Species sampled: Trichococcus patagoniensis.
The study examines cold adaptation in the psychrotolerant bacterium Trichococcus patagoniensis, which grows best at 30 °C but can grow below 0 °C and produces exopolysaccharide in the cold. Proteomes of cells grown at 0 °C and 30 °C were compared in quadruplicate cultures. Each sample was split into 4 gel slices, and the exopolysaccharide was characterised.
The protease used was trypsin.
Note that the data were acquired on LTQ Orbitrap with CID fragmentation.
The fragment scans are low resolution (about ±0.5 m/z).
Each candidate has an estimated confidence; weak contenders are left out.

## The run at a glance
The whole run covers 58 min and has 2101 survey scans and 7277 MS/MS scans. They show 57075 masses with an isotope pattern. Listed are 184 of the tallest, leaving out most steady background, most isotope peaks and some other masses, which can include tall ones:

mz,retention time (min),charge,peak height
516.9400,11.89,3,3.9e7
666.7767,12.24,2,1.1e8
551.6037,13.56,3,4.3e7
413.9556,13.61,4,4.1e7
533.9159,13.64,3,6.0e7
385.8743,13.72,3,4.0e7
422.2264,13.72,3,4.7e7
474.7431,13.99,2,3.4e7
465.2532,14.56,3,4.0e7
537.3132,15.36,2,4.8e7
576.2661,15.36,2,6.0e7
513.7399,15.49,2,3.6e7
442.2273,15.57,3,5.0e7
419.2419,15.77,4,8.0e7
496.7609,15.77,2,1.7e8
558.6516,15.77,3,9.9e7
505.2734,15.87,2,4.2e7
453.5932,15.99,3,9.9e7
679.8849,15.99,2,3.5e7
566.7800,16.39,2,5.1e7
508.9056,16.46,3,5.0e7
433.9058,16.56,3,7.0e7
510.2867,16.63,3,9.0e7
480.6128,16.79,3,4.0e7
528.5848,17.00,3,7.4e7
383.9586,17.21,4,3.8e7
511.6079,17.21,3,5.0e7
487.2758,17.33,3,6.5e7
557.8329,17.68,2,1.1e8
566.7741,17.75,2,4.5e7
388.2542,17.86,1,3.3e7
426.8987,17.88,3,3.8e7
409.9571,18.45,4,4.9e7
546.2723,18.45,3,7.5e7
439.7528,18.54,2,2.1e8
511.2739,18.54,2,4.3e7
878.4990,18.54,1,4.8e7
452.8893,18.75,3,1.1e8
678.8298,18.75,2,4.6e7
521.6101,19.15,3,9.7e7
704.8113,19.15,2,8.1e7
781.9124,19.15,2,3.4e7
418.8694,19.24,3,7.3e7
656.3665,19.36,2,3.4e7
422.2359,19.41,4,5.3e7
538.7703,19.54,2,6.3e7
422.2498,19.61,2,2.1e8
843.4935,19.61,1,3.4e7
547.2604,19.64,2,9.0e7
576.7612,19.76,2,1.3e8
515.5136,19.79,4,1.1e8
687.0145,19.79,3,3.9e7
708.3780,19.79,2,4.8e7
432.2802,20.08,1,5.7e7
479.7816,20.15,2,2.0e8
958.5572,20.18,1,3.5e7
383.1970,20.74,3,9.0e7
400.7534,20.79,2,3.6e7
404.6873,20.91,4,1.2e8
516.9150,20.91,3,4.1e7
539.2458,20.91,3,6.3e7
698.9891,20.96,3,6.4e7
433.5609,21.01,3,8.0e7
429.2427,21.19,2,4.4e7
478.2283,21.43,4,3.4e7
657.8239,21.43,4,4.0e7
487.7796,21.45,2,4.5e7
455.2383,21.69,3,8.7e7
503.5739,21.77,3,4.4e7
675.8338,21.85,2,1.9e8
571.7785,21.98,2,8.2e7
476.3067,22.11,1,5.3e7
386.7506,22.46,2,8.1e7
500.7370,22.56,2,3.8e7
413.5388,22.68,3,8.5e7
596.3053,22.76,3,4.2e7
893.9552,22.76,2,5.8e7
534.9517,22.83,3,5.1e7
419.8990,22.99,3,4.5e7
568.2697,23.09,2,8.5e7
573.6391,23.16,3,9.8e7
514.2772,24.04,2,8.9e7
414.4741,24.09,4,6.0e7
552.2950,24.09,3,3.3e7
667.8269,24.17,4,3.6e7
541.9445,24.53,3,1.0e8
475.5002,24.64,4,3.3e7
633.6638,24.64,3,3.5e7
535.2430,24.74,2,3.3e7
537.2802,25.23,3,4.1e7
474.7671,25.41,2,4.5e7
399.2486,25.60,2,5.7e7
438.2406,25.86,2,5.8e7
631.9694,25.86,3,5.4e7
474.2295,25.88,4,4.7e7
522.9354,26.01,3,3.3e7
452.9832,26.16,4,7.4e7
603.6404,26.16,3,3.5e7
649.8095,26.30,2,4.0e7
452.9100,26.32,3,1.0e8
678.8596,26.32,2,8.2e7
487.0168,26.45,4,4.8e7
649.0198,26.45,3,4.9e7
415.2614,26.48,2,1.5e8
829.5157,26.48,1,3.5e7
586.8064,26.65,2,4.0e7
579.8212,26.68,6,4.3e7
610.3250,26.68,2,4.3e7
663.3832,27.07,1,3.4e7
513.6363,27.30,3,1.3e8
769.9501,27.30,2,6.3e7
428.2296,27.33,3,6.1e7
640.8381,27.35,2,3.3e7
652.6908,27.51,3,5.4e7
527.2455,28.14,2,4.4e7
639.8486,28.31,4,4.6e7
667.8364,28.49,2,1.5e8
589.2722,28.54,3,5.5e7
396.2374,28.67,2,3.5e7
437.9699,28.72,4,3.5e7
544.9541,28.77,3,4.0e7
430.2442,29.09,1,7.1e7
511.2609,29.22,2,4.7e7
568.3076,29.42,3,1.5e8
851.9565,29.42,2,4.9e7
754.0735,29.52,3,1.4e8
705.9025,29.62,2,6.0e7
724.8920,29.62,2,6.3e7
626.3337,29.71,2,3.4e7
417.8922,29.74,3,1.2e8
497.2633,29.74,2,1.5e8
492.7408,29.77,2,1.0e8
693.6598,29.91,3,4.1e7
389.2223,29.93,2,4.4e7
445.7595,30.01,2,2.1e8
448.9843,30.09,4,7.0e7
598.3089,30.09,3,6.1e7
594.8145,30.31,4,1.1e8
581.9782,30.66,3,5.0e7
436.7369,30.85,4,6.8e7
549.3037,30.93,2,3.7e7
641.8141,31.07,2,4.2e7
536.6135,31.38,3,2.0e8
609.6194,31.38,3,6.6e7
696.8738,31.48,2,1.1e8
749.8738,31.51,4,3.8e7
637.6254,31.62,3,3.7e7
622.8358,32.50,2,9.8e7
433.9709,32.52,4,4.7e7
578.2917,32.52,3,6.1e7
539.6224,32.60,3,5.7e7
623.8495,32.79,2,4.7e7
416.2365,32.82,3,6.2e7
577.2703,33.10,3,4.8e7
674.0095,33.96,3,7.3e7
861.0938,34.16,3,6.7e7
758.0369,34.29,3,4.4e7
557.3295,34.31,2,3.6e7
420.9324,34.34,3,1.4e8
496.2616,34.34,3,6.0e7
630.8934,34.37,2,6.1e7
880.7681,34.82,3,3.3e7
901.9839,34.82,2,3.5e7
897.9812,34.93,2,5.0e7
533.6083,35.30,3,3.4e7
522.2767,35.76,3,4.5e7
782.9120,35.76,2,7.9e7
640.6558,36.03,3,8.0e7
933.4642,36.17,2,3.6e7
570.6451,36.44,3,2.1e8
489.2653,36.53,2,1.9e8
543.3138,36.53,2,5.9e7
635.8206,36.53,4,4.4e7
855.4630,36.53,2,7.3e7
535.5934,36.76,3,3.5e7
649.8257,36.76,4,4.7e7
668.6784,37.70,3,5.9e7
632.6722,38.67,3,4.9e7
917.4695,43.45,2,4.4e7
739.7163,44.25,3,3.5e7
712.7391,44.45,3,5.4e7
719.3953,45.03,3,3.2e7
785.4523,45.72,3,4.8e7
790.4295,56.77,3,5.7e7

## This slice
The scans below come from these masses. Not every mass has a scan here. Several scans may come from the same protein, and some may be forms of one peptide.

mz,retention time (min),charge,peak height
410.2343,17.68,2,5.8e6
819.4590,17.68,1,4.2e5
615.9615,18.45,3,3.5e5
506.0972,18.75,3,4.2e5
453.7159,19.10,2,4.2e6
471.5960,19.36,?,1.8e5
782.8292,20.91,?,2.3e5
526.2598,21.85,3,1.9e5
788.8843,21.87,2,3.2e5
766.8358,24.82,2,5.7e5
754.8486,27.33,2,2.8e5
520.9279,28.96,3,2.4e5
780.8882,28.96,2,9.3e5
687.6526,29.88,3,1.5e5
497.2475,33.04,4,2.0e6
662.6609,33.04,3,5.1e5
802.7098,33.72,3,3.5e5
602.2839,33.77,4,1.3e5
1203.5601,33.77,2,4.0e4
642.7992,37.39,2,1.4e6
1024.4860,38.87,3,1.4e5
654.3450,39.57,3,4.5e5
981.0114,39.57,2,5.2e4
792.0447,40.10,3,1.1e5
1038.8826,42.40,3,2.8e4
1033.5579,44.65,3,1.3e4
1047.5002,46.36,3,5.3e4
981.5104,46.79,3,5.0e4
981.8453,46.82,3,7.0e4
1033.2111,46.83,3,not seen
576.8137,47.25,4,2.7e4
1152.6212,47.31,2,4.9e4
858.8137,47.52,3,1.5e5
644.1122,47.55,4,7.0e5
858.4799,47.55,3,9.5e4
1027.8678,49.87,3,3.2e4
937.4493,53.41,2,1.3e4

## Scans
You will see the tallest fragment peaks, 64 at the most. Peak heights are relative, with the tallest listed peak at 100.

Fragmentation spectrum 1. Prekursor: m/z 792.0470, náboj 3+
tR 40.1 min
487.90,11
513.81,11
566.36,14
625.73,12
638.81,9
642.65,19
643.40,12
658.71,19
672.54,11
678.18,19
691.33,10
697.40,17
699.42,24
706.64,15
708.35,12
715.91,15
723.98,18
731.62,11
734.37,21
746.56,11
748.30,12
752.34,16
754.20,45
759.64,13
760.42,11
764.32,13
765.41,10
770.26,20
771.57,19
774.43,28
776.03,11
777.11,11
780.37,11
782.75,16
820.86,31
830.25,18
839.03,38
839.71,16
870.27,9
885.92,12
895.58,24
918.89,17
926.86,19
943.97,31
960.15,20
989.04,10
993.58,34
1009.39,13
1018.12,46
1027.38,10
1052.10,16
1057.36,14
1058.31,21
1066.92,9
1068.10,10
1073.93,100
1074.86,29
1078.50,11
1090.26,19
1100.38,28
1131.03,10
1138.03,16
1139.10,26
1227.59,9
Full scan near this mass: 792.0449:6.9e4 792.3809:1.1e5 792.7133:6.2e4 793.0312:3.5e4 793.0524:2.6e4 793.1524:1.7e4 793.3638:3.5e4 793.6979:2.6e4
Candidates, best first:
- FIQVFVGKGNPEMTEMDFER - 99%
Fragment assignments: y4 at 566.36 | y10(2+) at 642.65 | b12(2+) at 658.71 | y5 at 697.40 | b6 at 734.37 | y14(2+) at 820.86 | b15(2+) at 839.03 | y15(2+) at 870.27 | y16(2+) at 943.97 | y17(2+) at 993.58 | y18(2+) at 1057.36 | y8 at 1058.31 | b19(2+) at 1100.38

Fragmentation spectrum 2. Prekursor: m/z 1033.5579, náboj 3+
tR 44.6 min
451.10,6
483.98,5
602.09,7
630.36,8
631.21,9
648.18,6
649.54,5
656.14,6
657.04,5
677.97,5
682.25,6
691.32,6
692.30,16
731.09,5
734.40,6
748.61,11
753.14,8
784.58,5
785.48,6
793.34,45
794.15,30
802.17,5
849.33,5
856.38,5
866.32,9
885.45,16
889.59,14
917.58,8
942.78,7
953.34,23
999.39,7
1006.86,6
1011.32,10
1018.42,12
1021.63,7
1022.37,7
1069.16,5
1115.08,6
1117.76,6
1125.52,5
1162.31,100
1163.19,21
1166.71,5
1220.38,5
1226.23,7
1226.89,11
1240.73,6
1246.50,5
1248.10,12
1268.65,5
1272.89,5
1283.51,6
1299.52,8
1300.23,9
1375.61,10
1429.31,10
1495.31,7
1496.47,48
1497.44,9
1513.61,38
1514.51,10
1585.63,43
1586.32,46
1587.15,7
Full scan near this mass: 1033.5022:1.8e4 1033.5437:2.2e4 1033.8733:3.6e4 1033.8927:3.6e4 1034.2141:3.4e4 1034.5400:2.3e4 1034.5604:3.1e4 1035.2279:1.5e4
Candidates, best first:
- QLMQFKPNVQDAIPIEEVESAESIVKR - 90%
Fragment assignments: b5-NH3 at 631.21 | b5 at 648.18 | y14(2+) at 793.34 | b7-NH3 at 856.38 | y16(2+) at 885.45 | y8 at 889.59 | y25(3+) at 953.34 | y18(2+) at 1006.86 | y9 at 1018.42 | y21(2+) at 1162.31 | y22(2+) at 1226.23 | y11 at 1246.50 | y23(2+) at 1299.52 | y12 at 1375.61 | y25(2+) at 1429.31 | b13 at 1513.61 | b13 isotope at 1514.51 | y14 at 1585.63

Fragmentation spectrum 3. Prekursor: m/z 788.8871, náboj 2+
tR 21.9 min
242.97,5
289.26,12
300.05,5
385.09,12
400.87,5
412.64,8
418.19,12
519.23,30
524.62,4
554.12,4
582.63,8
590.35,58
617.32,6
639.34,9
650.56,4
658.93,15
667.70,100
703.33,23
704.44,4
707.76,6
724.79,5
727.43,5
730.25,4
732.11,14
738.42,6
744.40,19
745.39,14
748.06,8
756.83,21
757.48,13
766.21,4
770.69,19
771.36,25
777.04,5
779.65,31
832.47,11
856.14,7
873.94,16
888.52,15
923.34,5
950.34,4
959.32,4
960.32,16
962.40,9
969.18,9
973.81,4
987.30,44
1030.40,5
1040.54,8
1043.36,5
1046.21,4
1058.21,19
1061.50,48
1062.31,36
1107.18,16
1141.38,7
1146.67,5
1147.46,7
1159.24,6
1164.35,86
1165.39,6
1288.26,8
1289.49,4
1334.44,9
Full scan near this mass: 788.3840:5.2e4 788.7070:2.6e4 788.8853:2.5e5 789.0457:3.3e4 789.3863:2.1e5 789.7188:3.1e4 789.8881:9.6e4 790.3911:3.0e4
Candidates, best first:
- IEGIGM[+15.9949]QEIATENR - 99%
Fragment assignments: b2 at 242.97 | y2 at 289.26 | b3 at 300.05 | a4 at 385.09 | y3 at 418.19 | y4 at 519.23 | y9(2+) at 554.12 | y10(2+) at 582.63 | y5 at 590.35 | b6 at 617.32 | y11(2+) at 639.34 | y12-H2O(2+) at 658.93 | y12(2+) at 667.70 | y6 at 703.33 | y6 isotope at 704.44 | b7-H2O at 727.43 | y13(2+) at 732.11 | precursor-H2O(2+) at 779.65 | y7 at 832.47 | a9 at 959.32 | y8 at 960.32 | b9 at 987.30 | a10 at 1030.40 | b10-H2O at 1040.54 | b10 at 1058.21 | y9 at 1107.18 | b11-H2O at 1141.38 | y10-NH3 at 1147.46 | y10 at 1164.35 | y10 isotope at 1165.39 | y12 at 1334.44

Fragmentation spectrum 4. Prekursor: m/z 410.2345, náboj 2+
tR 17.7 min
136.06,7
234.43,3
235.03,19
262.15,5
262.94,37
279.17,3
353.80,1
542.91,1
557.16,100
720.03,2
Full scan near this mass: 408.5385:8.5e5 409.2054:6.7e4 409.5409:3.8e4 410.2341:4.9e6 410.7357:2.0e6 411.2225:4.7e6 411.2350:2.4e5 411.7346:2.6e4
Candidates, best first:
- VYPEIAK - 90%
Fragment assignments: imm. Y at 136.06 | a2 at 235.03 | b2 at 262.94 | y5(2+) at 279.17 | y5 at 557.16

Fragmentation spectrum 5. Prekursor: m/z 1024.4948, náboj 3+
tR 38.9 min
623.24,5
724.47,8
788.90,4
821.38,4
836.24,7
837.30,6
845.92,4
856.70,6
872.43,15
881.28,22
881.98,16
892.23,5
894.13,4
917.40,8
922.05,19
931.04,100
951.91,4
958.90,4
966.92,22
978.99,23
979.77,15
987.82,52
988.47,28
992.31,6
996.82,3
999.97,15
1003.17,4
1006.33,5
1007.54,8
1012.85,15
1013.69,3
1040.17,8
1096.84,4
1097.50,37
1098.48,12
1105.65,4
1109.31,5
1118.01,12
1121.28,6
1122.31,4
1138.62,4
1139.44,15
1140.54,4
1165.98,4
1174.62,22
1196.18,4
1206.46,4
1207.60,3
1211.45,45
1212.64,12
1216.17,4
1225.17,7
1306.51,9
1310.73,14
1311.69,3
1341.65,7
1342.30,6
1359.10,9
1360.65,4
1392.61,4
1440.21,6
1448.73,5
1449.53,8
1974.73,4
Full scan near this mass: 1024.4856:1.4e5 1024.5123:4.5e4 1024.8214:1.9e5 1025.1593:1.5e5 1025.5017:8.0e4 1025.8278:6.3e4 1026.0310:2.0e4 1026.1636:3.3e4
Candidates, best first:
- EVHHYC[+57.0215]TLVGYGC[+57.0215]NAVNPYLTYATIR - 99%
Fragment assignments: y5 at 623.24 | y6 at 724.47 | b13(2+) at 788.90 | b14(2+) at 845.92 | b15-H2O(2+) at 872.43 | b15(2+) at 881.28 | b16-H2O(2+) at 922.05 | b16(2+) at 931.04 | y17(2+) at 966.92 | b17-H2O(2+) at 978.99 | b17(2+) at 987.82 | y18-H2O(2+) at 1007.54 | y9 at 1097.50 | y9 isotope at 1098.48 | b19(2+) at 1118.01 | b9 at 1139.44 | b9 isotope at 1140.54 | b20(2+) at 1174.62 | y10 at 1211.45 | y10 isotope at 1212.64 | b21-H2O(2+) at 1216.17 | b21(2+) at 1225.17 | b22(2+) at 1306.51 | y11 at 1310.73 | y11 isotope at 1311.69 | b23(2+) at 1342.30 | b24(2+) at 1392.61 | b25-H2O(2+) at 1440.21 | b17 at 1974.73

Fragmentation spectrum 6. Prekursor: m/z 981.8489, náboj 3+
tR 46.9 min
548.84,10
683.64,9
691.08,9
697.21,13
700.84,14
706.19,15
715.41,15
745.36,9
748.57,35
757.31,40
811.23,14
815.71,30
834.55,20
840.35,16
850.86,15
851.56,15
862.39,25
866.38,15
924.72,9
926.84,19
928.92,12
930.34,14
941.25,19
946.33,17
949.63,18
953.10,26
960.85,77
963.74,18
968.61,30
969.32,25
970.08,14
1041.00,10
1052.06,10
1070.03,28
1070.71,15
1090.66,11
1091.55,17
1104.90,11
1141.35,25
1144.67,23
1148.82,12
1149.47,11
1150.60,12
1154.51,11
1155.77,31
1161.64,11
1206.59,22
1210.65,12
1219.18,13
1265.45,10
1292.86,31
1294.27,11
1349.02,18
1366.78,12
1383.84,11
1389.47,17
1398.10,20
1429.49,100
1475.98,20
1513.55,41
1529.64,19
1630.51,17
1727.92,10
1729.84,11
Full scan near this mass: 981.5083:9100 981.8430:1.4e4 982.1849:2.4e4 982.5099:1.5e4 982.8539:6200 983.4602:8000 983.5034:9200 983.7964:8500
Candidates, best first:
- QLMQFKPNVQDAIPIEEVESAESIVK with an M+1 precursor - 90%
Fragment assignments: b12(2+) at 700.84 | y13(2+) at 715.41 | b13-H2O(2+) or b13-NH3(2+) at 748.57 | b13(2+) at 757.31 | y8 or b15(2+) at 862.39 | b16(2+) at 926.84 | y17(2+) at 928.92 | b8-H2O or y18-H2O(2+) at 969.32 | b18(2+) at 1041.00 | b20(2+) at 1148.82 | b23(2+) at 1292.86 | b24(2+) at 1349.02 | y13 at 1429.49 | b13 at 1513.55

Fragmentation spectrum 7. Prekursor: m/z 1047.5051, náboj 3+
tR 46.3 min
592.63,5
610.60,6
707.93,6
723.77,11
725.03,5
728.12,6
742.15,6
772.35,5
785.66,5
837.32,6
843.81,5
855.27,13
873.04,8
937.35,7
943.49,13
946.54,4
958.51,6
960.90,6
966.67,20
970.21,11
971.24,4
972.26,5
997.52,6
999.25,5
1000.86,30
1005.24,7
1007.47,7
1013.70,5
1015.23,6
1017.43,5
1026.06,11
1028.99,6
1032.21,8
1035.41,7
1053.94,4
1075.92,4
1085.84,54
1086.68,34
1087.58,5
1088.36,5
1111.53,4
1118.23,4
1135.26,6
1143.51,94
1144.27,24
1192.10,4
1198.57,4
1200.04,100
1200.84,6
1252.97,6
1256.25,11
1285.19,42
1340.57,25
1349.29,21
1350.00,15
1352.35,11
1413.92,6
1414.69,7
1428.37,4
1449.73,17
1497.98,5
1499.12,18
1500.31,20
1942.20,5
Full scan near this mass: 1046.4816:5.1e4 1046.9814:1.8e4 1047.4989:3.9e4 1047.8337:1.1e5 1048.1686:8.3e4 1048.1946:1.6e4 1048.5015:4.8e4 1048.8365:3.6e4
Candidates, best first:
- ELAEEGLLDGLDAEAAEANYIHAAVHGM[+15.9949]SK - 99%
Fragment assignments: y13(2+) at 707.93 | y14(2+) at 772.35 | b8 or b17-H2O(2+) at 855.27 | y18(2+) or y27(3+) at 943.49 | b28(3+) or b9 at 970.21 | y19(2+) at 1000.86 | b20-H2O(2+) at 1028.99 | y21(2+) or b21-H2O(2+) at 1085.84 | y22(2+) at 1143.51 | b23(2+) at 1198.57 | y23(2+) at 1200.04 | y25(2+) at 1285.19 | y26-H2O(2+) at 1340.57 | y26(2+) at 1350.00 | b26(2+) at 1352.35 | y13 at 1414.69 | y28(2+) at 1449.73

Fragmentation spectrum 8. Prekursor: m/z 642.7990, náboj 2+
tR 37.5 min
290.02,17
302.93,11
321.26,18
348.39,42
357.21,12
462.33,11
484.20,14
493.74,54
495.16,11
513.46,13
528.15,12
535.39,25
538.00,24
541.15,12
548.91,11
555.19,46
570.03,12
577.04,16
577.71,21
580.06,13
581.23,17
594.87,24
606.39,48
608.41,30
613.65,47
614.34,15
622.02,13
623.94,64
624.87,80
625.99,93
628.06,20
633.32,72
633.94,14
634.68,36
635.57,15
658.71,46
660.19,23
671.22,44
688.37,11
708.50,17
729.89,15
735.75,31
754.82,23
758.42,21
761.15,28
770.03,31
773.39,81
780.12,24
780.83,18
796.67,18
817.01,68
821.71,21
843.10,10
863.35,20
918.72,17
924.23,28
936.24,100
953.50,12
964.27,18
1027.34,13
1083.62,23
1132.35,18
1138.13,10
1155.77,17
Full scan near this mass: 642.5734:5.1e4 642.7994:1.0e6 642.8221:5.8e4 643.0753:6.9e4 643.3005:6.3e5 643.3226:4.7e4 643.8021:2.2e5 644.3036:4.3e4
Candidates, best first:
- GGSFYFASFSSK - 99%
Fragment assignments: y3-H2O at 302.93 | y5-NH3 at 538.00 | y5 at 555.19 | y11(2+) at 614.34 | y6 at 625.99 | precursor-H2O(2+) at 633.32 | y7 at 773.39 | b8 at 817.01 | y8 at 936.24 | b9 at 964.27 | b11 at 1138.13

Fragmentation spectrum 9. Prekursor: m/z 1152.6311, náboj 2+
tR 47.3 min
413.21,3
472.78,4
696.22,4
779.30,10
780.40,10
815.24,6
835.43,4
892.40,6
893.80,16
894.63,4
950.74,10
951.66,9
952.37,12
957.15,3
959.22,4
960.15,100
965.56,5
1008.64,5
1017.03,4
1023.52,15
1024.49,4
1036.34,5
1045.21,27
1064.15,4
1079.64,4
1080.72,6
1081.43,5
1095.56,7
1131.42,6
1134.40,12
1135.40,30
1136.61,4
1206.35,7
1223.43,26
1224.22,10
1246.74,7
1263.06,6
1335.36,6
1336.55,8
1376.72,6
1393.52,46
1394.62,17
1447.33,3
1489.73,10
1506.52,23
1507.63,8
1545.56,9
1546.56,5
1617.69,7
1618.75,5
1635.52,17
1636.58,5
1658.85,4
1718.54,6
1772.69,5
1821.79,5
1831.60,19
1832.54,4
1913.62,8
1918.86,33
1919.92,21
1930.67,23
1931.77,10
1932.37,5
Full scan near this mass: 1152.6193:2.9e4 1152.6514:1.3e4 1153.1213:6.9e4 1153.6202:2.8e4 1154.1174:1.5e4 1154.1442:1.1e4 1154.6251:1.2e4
Candidates, best first:
- NTGLPWELGLAEAHQTLVLNK - 99%
Fragment assignments: y7 at 815.24 | y17-H2O(2+) at 950.74 | y8 at 952.37 | y17(2+) at 960.15 | y9 at 1023.52 | y9 isotope at 1024.49 | y19(2+) at 1045.21 | b10 at 1081.43 | y20(2+) at 1095.56 | b11-H2O or y10-H2O at 1134.40 | b11-NH3 or y10-NH3 at 1135.40 | y11-NH3 at 1206.35 | y11 at 1223.43 | b13-NH3 at 1335.36 | y12 at 1336.55 | y13 at 1393.52 | y13 isotope at 1394.62 | b14 or y14-NH3 at 1489.73 | y14 at 1506.52 | y14 isotope at 1507.63 | y15 at 1635.52 | y15 isotope at 1636.58 | b16 at 1718.54 | y16 at 1821.79 | b17 at 1831.60 | b17 isotope at 1832.54 | b18-NH3 at 1913.62 | y17 at 1918.86 | y17 isotope at 1919.92 | b18 at 1930.67 | b18 isotope at 1931.77

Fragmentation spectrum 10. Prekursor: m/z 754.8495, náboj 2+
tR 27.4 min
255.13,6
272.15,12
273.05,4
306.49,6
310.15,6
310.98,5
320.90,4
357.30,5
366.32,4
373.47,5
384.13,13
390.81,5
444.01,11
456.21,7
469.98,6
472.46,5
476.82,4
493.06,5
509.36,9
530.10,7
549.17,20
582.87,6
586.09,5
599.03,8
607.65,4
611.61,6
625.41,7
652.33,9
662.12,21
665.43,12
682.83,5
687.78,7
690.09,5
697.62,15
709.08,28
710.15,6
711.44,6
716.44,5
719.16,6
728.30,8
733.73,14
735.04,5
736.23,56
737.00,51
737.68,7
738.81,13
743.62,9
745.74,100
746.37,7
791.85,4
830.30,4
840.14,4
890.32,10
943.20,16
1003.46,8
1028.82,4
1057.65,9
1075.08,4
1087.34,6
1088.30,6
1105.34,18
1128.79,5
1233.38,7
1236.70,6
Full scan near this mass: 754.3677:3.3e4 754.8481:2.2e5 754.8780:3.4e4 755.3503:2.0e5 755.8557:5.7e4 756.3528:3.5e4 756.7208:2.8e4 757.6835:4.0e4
Candidates, best first:
- QGSMSQDLLDASEK - 99%
Fragment assignments: b3-H2O at 255.13 | y5 at 549.17 | y6 at 662.12 | precursor-H2O(2+) at 745.74 | b8-NH3 at 830.30 | y8 at 890.32 | b9-NH3 at 943.20 | y10-H2O at 1087.34 | y10 at 1105.34 | b12 at 1233.38

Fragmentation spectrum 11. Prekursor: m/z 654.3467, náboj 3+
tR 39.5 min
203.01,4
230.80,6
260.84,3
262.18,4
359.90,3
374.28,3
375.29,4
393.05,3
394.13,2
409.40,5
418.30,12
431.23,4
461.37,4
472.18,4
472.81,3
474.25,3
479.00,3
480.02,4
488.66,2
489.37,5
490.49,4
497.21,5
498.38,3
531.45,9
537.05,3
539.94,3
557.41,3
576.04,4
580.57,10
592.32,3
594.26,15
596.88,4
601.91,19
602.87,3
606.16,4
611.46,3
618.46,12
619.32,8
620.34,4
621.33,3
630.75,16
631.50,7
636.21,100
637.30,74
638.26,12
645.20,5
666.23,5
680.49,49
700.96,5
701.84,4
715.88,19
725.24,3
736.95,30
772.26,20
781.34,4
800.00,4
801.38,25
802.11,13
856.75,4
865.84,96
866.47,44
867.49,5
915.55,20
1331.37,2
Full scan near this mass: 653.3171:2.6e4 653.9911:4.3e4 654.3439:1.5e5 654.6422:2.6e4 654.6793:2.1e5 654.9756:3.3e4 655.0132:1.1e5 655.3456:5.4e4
Candidates, best first:
- MVEEIVTSEGQKVLGWR - 99%
Fragment assignments: a2 at 203.01 | y3 at 418.30 | y4 at 531.45 | y10(2+) at 580.57 | b11(2+) or b5 at 601.91 | y11(2+) at 630.75 | b12(2+) at 666.23 | y12(2+) at 680.49 | b13(2+) at 715.88 | y13(2+) at 736.95 | b14(2+) at 772.26 | y14(2+) or b15(2+) at 801.38 | y15(2+) at 865.84 | y16(2+) at 915.55

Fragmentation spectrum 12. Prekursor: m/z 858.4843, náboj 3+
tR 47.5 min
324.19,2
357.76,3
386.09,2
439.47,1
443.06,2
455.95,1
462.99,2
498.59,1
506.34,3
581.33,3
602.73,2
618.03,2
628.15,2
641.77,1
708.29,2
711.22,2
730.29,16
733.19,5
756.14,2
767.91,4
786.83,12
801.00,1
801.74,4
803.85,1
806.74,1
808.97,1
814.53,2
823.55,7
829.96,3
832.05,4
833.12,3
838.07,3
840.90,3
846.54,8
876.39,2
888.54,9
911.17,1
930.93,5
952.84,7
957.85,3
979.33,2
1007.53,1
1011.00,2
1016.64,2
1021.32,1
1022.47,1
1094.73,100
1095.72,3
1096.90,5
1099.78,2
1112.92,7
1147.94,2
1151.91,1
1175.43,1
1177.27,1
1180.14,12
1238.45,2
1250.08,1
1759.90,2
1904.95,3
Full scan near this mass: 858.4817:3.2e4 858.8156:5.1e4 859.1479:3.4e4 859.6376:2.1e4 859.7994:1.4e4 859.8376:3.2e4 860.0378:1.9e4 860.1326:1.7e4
Against scan 9, this peptide measures about 269.18 Da heavier. Moved by the same mass, divided by the ion's charge: that scan's y15 to 1904.95 (y17 here), y17(2+) to 1094.73 (y19(2+) here), y19(2+) to 1180.14 (y21(2+) here).
Candidates, best first:
- NTGLPWELGLAEAHQTLVLNKLR - 90%
Fragment assignments: b4 at 386.09 | y12(2+) at 711.22 | y19(3+) at 730.29 | y20(3+) at 767.91 | y21(3+) at 786.83 | y15(2+) at 832.05 | y16(2+) at 888.54 | y19(2+) at 1094.73 | y21(2+) at 1180.14 | y17 at 1904.95

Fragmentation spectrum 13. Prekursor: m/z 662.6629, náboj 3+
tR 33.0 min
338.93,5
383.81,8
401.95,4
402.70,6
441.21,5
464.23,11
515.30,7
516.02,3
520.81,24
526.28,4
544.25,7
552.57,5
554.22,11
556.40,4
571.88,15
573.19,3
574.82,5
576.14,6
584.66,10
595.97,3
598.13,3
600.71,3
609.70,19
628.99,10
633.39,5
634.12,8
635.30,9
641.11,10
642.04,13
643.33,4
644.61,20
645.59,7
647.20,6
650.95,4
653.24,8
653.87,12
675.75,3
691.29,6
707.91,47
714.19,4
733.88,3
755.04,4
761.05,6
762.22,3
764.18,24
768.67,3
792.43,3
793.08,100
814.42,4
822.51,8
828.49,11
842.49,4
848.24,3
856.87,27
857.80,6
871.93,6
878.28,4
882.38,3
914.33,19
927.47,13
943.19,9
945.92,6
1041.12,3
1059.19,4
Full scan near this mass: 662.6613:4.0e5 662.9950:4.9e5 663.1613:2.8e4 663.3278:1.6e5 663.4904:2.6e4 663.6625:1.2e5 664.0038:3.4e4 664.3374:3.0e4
Candidates, best first:
- TGDGAGIM[+15.9949]VQIPHHFFSR - 99%
Fragment assignments: b6-H2O at 441.21 | y7(2+) at 464.23 | y8(2+) or b15-H2O(3+) at 520.81 | b7-H2O at 554.22 | y4 at 556.40 | y15(3+) at 571.88 | y9(2+) at 584.66 | y17(3+) at 628.99 | y11(2+) at 707.91 | y13(2+) at 793.08 | y14(2+) at 828.49 | y15(2+) at 856.87 | y16(2+) at 914.33 | y7 at 927.47 | y17(2+) at 943.19

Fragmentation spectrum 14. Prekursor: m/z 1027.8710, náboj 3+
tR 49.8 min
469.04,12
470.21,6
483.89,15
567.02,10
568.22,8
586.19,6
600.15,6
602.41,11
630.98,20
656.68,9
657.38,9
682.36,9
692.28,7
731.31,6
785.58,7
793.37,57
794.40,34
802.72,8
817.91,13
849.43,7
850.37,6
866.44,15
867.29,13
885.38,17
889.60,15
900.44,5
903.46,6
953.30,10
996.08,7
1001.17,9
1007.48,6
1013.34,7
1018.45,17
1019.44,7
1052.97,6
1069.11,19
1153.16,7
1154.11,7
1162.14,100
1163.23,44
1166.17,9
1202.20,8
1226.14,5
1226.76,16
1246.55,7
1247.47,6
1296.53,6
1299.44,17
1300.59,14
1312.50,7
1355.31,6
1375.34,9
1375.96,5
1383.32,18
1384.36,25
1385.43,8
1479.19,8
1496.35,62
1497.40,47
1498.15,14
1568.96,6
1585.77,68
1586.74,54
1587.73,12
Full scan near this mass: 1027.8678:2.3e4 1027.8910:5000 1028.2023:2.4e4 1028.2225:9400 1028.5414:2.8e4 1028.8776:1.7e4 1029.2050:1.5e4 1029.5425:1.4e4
Compared with scan 2, this peptide measures about 17.06 Da lighter. The peaks in common include scan 2's y11, y12, y14, y14(2+), y16(2+), y21(2+), y22(2+) and y23(2+). Moved by the same mass: that scan's b5 to 630.98, b13 to 1496.35.
Candidates, best first:
- [-17.0265]-QLMQFKPNVQDAIPIEEVESAESIVKR - 99%
Fragment assignments: b4 at 483.89 | y15(3+) at 567.02 | b5 at 630.98 | b11(2+) at 656.68 | b12(2+) at 692.28 | y6 at 731.31 | y14(2+) at 793.37 | y22(3+) at 817.91 | y16(2+) at 885.38 | b8-NH3 or y25(3+) at 953.30 | y9-NH3 at 1001.17 | y9 at 1018.45 | y9 isotope at 1019.44 | b9 at 1069.11 | y21(2+) at 1162.14 | y22(2+) at 1226.14 | y11 at 1246.55 | y11 isotope at 1247.47 | y23(2+) at 1299.44 | b11 at 1312.50 | y12 at 1375.34 | b12 at 1383.32 | b13 at 1496.35 | b13 isotope at 1497.40 | y14 at 1585.77 | y14 isotope at 1586.74

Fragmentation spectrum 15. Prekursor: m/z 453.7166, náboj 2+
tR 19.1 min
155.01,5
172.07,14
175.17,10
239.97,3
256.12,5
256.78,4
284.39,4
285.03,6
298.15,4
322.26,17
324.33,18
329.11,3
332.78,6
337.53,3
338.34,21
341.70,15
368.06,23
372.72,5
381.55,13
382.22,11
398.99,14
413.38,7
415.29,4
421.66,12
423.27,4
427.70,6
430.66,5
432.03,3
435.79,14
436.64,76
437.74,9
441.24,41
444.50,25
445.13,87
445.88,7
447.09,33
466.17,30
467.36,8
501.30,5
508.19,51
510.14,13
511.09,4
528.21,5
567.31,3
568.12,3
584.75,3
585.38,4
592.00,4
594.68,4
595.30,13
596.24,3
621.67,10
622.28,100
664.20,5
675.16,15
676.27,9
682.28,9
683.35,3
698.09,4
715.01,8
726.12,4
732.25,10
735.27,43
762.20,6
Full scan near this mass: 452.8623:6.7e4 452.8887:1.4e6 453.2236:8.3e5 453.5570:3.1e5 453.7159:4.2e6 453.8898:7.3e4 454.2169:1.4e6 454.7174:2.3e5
Candidates, best first:
- GNINWM[+15.9949]R - 99%
Fragment assignments: b2-NH3 at 155.01 | b2 at 172.07 | y1 at 175.17 | b3 at 285.03 | y2 at 322.26 | y5(2+) at 368.06 | b4-NH3 at 382.22 | precursor-H2O(2+) at 445.13 | y3 at 508.19 | b5-H2O at 567.31 | b5-NH3 at 568.12 | b5 at 585.38 | y4 at 622.28 | b6 at 732.25 | y5 at 735.27

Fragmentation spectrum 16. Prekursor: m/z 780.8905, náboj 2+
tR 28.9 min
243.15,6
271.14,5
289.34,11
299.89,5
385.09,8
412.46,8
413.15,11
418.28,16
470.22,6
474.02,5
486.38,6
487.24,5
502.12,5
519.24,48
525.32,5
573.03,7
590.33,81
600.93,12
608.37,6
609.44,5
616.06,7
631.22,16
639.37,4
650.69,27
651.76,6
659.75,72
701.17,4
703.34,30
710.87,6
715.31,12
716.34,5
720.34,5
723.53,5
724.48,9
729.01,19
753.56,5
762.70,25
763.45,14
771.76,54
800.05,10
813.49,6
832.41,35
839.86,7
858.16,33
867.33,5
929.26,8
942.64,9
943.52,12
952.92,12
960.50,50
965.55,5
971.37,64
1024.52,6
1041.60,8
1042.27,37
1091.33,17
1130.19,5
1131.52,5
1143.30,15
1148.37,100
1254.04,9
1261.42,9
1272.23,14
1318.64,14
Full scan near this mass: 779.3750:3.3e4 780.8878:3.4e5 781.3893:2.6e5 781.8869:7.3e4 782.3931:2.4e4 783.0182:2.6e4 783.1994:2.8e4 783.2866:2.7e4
Against scan 3, the neutral mass is about 15.99 Da lighter. The peaks in common include that scan's b2, b3, y3, y4, y5, y6, y7 and y8. Moved by the same mass: scan 3's b6 to 600.93, b9 to 971.37, b10 to 1042.27, y9 to 1091.33, y10 to 1148.37.
Candidates, best first:
- IEGIGMQEIATENR - 99%
Fragment assignments: b2 at 243.15 | y2-H2O at 271.14 | b3 at 299.89 | a4 at 385.09 | b4 at 413.15 | y3 at 418.28 | b5 at 470.22 | y4-NH3 at 502.12 | y4 at 519.24 | y5 at 590.33 | b6 at 600.93 | y11(2+) at 631.22 | y12-H2O(2+) at 650.69 | y12(2+) at 659.75 | a7 at 701.17 | y6 at 703.34 | y13-H2O(2+) at 715.31 | y13(2+) at 724.48 | b7 at 729.01 | precursor-H2O(2+) at 771.76 | y7 at 832.41 | b8 at 858.16 | y8 at 960.50 | b9 at 971.37 | b10-H2O at 1024.52 | b10 at 1042.27 | y9 at 1091.33 | y10-NH3 at 1131.52 | b11 at 1143.30 | y10 at 1148.37 | y11 at 1261.42 | y12 at 1318.64

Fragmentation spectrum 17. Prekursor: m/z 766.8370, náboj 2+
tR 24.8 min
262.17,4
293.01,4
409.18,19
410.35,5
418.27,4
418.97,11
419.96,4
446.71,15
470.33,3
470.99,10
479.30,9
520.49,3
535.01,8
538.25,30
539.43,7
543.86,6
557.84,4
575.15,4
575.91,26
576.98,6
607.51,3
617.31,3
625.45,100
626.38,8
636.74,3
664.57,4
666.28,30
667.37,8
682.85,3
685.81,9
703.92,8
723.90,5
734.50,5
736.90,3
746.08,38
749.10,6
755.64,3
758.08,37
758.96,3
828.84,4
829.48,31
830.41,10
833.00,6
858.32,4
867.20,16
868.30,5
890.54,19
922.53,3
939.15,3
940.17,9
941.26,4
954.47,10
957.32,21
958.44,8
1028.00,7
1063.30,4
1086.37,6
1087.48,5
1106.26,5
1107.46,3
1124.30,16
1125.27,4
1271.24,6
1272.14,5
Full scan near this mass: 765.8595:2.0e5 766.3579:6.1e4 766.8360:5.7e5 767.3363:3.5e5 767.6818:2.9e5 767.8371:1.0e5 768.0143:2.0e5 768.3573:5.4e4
Candidates, best first:
- [-17.0265]-QGDYEQYKEFSR - 99%
Fragment assignments: y2 at 262.17 | y3 at 409.18 | y3 isotope at 410.35 | a4 at 418.97 | y7(2+) at 479.30 | y4 at 538.25 | y4 isotope at 539.43 | b5 at 575.91 | b5 isotope at 576.98 | y9(2+) at 625.45 | y5 at 666.28 | y5 isotope at 667.37 | y10(2+) at 682.85 | precursor-H2O(2+) at 758.08 | y6 at 829.48 | y6 isotope at 830.41 | b7 at 867.20 | b7 isotope at 868.30 | y7 at 957.32 | y7 isotope at 958.44 | y8 at 1086.37 | y8 isotope at 1087.48 | b9-H2O at 1106.26 | b9 at 1124.30 | b9 isotope at 1125.27 | b10 at 1271.24 | b10 isotope at 1272.14

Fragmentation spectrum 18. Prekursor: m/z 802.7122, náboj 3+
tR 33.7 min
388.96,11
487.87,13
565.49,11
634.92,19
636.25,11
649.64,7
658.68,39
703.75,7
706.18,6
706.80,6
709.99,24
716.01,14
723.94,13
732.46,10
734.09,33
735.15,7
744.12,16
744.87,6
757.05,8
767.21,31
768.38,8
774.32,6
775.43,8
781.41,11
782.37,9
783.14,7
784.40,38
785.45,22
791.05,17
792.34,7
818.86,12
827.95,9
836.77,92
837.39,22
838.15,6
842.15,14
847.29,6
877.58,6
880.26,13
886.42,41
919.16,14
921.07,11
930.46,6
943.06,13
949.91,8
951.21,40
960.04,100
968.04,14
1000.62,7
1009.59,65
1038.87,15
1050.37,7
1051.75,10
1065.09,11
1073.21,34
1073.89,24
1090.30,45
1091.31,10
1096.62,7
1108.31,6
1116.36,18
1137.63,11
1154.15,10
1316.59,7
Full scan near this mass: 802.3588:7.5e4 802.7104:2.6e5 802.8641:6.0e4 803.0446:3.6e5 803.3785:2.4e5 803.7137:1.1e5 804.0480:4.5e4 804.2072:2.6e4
Compared with scan 1, the neutral mass is about 32.00 Da heavier. Shared peaks include that scan's b6. Moved by the same mass, divided by the ion's charge: that scan's b19(2+) to 1116.36, y14(2+) to 836.77, y15(2+) to 886.42, y16(2+) to 960.04, y17(2+) to 1009.59.
Candidates, best first:
- FIQVFVGKGNPEM[+15.9949]TEM[+15.9949]DFER - 99%
Fragment assignments: b3 at 388.96 | b4 at 487.87 | b5 at 634.92 | y10(2+) or b12(2+) at 658.68 | a6 at 706.18 | b13(2+) at 732.46 | b6 at 734.09 | b6 isotope at 735.15 | y12(2+) at 744.12 | b7 at 791.05 | y14(2+) at 836.77 | y6 at 842.15 | b15(2+) at 847.29 | y15(2+) at 886.42 | b8 at 919.16 | b16(2+) at 921.07 | y7 at 943.06 | y16(2+) at 960.04 | y17(2+) at 1009.59 | b18(2+) at 1051.75 | y18(2+) at 1073.21 | b10 or y8 at 1090.30 | b19(2+) at 1116.36 | b12 at 1316.59

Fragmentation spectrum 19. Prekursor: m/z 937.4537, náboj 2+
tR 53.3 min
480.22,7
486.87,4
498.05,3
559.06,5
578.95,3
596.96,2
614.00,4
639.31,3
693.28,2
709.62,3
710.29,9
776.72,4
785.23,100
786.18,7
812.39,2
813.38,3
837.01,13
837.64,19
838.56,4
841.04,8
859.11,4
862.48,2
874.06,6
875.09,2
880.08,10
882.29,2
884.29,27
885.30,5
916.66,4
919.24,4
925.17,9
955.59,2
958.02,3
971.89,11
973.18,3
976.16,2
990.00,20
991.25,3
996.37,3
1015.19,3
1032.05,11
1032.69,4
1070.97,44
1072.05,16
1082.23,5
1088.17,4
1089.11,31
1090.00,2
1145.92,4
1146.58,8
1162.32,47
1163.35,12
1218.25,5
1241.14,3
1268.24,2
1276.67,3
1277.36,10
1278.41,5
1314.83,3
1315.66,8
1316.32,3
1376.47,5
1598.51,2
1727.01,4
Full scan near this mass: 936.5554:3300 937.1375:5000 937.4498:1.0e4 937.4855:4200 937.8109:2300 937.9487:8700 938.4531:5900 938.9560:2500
Candidates, best first:
- SLPEAVMMMVPEPWEK - 99%
Fragment assignments: b5-H2O at 480.22 | b5 at 498.05 | y4 at 559.06 | y10(2+) at 639.31 | b7-H2O at 710.29 | y6 at 785.23 | y6 isotope at 786.18 | y14(2+) at 837.64 | b8 at 859.11 | y7 at 884.29 | y7 isotope at 885.30 | b9 at 990.00 | y8 at 1015.19 | b10 at 1089.11 | b10 isotope at 1090.00 | y10 at 1277.36 | y10 isotope at 1278.41 | b12 at 1315.66 | y11 at 1376.47 | b14 at 1598.51

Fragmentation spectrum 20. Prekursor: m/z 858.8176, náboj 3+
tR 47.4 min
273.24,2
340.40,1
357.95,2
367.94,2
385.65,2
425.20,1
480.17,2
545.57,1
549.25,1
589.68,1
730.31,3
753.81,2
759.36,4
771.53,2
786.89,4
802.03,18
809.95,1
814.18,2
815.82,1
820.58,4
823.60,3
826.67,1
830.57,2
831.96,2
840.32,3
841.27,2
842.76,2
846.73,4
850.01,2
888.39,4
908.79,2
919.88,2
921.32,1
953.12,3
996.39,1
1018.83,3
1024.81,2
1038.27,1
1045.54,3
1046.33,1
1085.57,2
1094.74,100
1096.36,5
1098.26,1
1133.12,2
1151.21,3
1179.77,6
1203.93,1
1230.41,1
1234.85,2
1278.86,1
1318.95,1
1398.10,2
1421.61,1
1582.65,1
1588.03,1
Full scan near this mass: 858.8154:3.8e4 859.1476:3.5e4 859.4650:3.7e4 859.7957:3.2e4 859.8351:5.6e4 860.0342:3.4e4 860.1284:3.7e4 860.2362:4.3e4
Candidates, best first:
- NTGLPWELGLAEAHQTLVLNKLR with an M+1 precursor - 85%
Fragment assignments: y19(3+) at 730.31 | y21(3+) at 786.89 | y22(3+) at 820.58 | y16(2+) at 888.39 | y17(2+) at 953.12 | y19-H2O(2+) at 1085.57 | y19(2+) at 1094.74 | y20(2+) at 1151.21 | y21(2+) at 1179.77

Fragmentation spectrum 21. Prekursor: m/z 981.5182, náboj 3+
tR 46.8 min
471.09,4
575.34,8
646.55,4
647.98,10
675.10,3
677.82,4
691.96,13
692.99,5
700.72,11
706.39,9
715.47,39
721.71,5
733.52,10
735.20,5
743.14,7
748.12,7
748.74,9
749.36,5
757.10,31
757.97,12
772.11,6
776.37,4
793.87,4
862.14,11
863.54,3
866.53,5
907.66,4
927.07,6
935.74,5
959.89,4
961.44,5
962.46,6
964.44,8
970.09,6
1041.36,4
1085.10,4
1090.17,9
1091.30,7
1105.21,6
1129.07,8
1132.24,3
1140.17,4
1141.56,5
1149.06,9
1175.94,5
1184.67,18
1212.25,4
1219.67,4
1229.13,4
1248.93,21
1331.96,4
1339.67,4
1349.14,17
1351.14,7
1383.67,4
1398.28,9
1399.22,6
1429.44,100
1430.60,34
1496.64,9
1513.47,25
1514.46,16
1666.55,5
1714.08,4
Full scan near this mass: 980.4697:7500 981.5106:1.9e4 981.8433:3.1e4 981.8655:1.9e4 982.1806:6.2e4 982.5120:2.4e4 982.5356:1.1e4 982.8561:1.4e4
Compared with scan 2, this peptide measures about 156.12 Da lighter. Recurring here: scan 2's b5 and b13. Shifted by that mass, divided by the ion's charge: scan 2's y9 to 862.14 (y8 here), y11 to 1090.17 (y10 here), y14 to 1429.44 (y13 here), y14(2+) to 715.47 (y13(2+) here), y25(2+) to 1351.14 (y24(2+) here).
Candidates, best first:
- QLMQFKPNVQDAIPIEEVESAESIVK - 99%
Fragment assignments: b5 at 647.98 | b12(2+) at 700.72 | y13-H2O(2+) at 706.39 | y13(2+) at 715.47 | b13-NH3(2+) or b13-H2O(2+) at 748.74 | b13(2+) at 757.10 | y8 at 862.14 | y9 at 961.44 | y10 at 1090.17 | y10 isotope at 1091.30 | b19(2+) at 1105.21 | b20(2+) at 1149.06 | b21(2+) at 1184.67 | b22(2+) at 1248.93 | b24(2+) at 1349.14 | y24(2+) at 1351.14 | b25(2+) or y25-H2O(2+) at 1398.28 | y13 at 1429.44 | y13 isotope at 1430.60 | b13 at 1513.47 | b13 isotope at 1514.46

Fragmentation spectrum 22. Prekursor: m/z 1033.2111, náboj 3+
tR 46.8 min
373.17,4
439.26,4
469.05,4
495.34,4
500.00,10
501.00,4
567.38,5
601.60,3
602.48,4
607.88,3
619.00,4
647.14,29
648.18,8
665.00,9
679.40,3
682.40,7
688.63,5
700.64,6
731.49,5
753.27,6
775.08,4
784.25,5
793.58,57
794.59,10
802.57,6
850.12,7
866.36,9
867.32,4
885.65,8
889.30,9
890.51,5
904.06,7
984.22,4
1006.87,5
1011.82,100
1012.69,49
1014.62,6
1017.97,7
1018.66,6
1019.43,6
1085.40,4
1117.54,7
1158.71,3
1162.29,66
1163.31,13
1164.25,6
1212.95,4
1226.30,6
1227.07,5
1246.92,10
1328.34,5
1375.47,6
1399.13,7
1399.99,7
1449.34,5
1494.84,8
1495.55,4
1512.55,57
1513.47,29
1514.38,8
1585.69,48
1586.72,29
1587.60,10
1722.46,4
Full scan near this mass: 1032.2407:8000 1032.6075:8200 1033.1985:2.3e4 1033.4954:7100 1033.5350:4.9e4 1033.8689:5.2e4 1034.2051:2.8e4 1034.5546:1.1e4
Relative to scan 14, the neutral mass is about 16.02 Da heavier. The peaks in common include scan 14's y6, y12, y14, y14(2+), y16(2+), y21(2+) and y22(2+). Moved by the same mass, divided by the ion's charge: that scan's b4 to 500.00, b5 to 647.14, b9 to 1085.40, b11 to 1328.34, b11(2+) to 665.00.
Candidates, best first:
- [-17.0265]-QLM[+15.9949]QFKPNVQDAIPIEEVESAESIVKR - 99%
Fragment assignments: b4 at 500.00 | b4 isotope at 501.00 | b5 at 647.14 | b5 isotope at 648.18 | b11(2+) at 665.00 | y6 at 731.49 | y14(2+) at 793.58 | y15(2+) at 850.12 | y16(2+) at 885.65 | y8 at 889.30 | y18(2+) at 1006.87 | b9 at 1085.40 | y10 at 1117.54 | y21(2+) at 1162.29 | y22(2+) at 1226.30 | b11 at 1328.34 | y12 at 1375.47 | b13-NH3 at 1495.55 | b13 at 1512.55 | b13 isotope at 1513.47 | y14 at 1585.69 | y14 isotope at 1586.72

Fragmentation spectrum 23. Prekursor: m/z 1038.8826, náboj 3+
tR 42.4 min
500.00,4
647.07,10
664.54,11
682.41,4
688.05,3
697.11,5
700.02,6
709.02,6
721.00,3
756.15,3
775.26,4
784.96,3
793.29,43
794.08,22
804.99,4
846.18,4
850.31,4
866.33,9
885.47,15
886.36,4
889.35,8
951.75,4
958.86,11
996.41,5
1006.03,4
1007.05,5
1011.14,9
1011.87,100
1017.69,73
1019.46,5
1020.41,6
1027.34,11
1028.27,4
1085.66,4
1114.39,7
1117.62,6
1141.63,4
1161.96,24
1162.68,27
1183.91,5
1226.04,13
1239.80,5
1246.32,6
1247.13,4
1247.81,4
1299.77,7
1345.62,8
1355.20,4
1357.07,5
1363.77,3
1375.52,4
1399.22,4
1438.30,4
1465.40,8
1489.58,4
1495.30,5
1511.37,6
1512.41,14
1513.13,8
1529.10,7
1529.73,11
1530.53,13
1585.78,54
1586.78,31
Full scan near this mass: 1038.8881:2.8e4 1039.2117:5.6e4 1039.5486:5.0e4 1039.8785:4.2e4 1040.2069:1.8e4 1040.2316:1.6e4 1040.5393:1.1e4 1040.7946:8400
Relative to scan 2, the neutral mass is about 15.97 Da heavier. Recurring here: scan 2's y14, y14(2+), y16(2+), y18(2+), y21(2+), y22(2+) and y23(2+). Shifted by that mass, divided by the ion's charge: that scan's b13 to 1529.73, y25(3+) to 958.86.
Candidates, best first:
- QLM[+15.9949]QFKPNVQDAIPIEEVESAESIVKR - 99%
Fragment assignments: y14(2+) at 793.29 | y16(2+) at 885.47 | b7 or y8 at 889.35 | y25(3+) at 958.86 | y18(2+) at 1007.05 | y10 at 1117.62 | y21(2+) at 1161.96 | y22(2+) at 1226.04 | y23(2+) at 1299.77 | b11 at 1345.62 | b24(2+) at 1357.07 | y24(2+) at 1363.77 | b13 at 1529.73 | y14 at 1585.78 | y14 isotope at 1586.78

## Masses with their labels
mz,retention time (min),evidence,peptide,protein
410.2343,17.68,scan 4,VYPEIAK,Glutamate synthase (NADH) large subunit (A0A2T5IMV9)
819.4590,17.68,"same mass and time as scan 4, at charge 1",VYPEIAK,Glutamate synthase (NADH) large subunit (A0A2T5IMV9)
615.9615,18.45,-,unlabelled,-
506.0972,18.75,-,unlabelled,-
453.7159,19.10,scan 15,GNINWM[+15.9949]R,Glutamate synthase (NADH) large subunit (A0A2T5IMV9)
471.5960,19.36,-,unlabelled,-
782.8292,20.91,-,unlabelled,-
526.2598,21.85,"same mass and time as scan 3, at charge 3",IEGIGM[+15.9949]QEIATENR,Glutamate synthase (NADH) large subunit (A0A2T5IMV9)
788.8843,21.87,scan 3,IEGIGM[+15.9949]QEIATENR,Glutamate synthase (NADH) large subunit (A0A2T5IMV9)
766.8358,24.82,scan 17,[-17.0265]-QGDYEQYKEFSR,Glutamate synthase (NADH) large subunit (A0A2T5IMV9)
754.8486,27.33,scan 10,QGSMSQDLLDASEK,Glutamate synthase (NADH) large subunit (A0A2T5IMV9)
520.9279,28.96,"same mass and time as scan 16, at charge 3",IEGIGMQEIATENR,Glutamate synthase (NADH) large subunit (A0A2T5IMV9)
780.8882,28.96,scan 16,IEGIGMQEIATENR,Glutamate synthase (NADH) large subunit (A0A2T5IMV9)
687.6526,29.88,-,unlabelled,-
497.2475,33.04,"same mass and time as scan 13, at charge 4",TGDGAGIM[+15.9949]VQIPHHFFSR,Glutamate synthase (NADH) large subunit (A0A2T5IMV9)
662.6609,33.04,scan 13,TGDGAGIM[+15.9949]VQIPHHFFSR,Glutamate synthase (NADH) large subunit (A0A2T5IMV9)
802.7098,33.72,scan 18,FIQVFVGKGNPEM[+15.9949]TEM[+15.9949]DFER,Glutamate synthase (NADH) large subunit (A0A2T5IMV9)
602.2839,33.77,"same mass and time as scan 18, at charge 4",FIQVFVGKGNPEM[+15.9949]TEM[+15.9949]DFER,Glutamate synthase (NADH) large subunit (A0A2T5IMV9)
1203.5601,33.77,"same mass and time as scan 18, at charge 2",FIQVFVGKGNPEM[+15.9949]TEM[+15.9949]DFER,Glutamate synthase (NADH) large subunit (A0A2T5IMV9)
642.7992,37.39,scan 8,GGSFYFASFSSK,Glutamate synthase (NADH) large subunit (A0A2T5IMV9)
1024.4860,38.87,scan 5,EVHHYC[+57.0215]TLVGYGC[+57.0215]NAVNPYLTYATIR,Glutamate synthase (NADH) large subunit (A0A2T5IMV9)
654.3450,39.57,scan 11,MVEEIVTSEGQKVLGWR,Glutamate synthase (NADH) large subunit (A0A2T5IMV9)
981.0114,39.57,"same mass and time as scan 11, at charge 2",MVEEIVTSEGQKVLGWR,Glutamate synthase (NADH) large subunit (A0A2T5IMV9)
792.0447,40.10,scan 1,FIQVFVGKGNPEMTEMDFER,Glutamate synthase (NADH) large subunit (A0A2T5IMV9)
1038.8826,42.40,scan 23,QLM[+15.9949]QFKPNVQDAIPIEEVESAESIVKR,Glutamate synthase (NADH) large subunit (A0A2T5IMV9)
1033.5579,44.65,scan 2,QLMQFKPNVQDAIPIEEVESAESIVKR,Glutamate synthase (NADH) large subunit (A0A2T5IMV9)
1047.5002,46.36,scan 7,ELAEEGLLDGLDAEAAEANYIHAAVHGM[+15.9949]SK,Glutamate synthase (NADH) large subunit (A0A2T5IMV9)
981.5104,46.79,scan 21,QLMQFKPNVQDAIPIEEVESAESIVK,Glutamate synthase (NADH) large subunit (A0A2T5IMV9)
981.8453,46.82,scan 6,QLMQFKPNVQDAIPIEEVESAESIVK with an M+1 precursor,Glutamate synthase (NADH) large subunit (A0A2T5IMV9)
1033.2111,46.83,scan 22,[-17.0265]-QLM[+15.9949]QFKPNVQDAIPIEEVESAESIVKR,Glutamate synthase (NADH) large subunit (A0A2T5IMV9)
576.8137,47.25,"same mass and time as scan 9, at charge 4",NTGLPWELGLAEAHQTLVLNK,Glutamate synthase (NADH) large subunit (A0A2T5IMV9)
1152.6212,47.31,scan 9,NTGLPWELGLAEAHQTLVLNK,Glutamate synthase (NADH) large subunit (A0A2T5IMV9)
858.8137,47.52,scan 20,NTGLPWELGLAEAHQTLVLNKLR with an M+1 precursor,Glutamate synthase (NADH) large subunit (A0A2T5IMV9)
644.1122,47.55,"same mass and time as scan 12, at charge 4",NTGLPWELGLAEAHQTLVLNKLR,Glutamate synthase (NADH) large subunit (A0A2T5IMV9)
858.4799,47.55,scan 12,NTGLPWELGLAEAHQTLVLNKLR,Glutamate synthase (NADH) large subunit (A0A2T5IMV9)
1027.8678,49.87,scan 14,[-17.0265]-QLMQFKPNVQDAIPIEEVESAESIVKR,Glutamate synthase (NADH) large subunit (A0A2T5IMV9)
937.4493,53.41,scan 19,SLPEAVMMMVPEPWEK,Glutamate synthase (NADH) large subunit (A0A2T5IMV9)

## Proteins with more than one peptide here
- Scans 1, 2, 3, 4, 5, 6, 7, 8, 9, 10, 11, 12, 13, 14, 15, 16, 17, 18, 19, 20, 21, 22 and 23: 16 peptides of Glutamate synthase (NADH) large subunit (C8U37_10539, A0A2T5IMV9). These scans cover residues 61-78, 113-129, 149-168, 189-200, 264-270, 273-286, 314-329, 674-729, 769-782, 830-841, 854-880, 977-983 and 1068-1090 of its 1525 residues.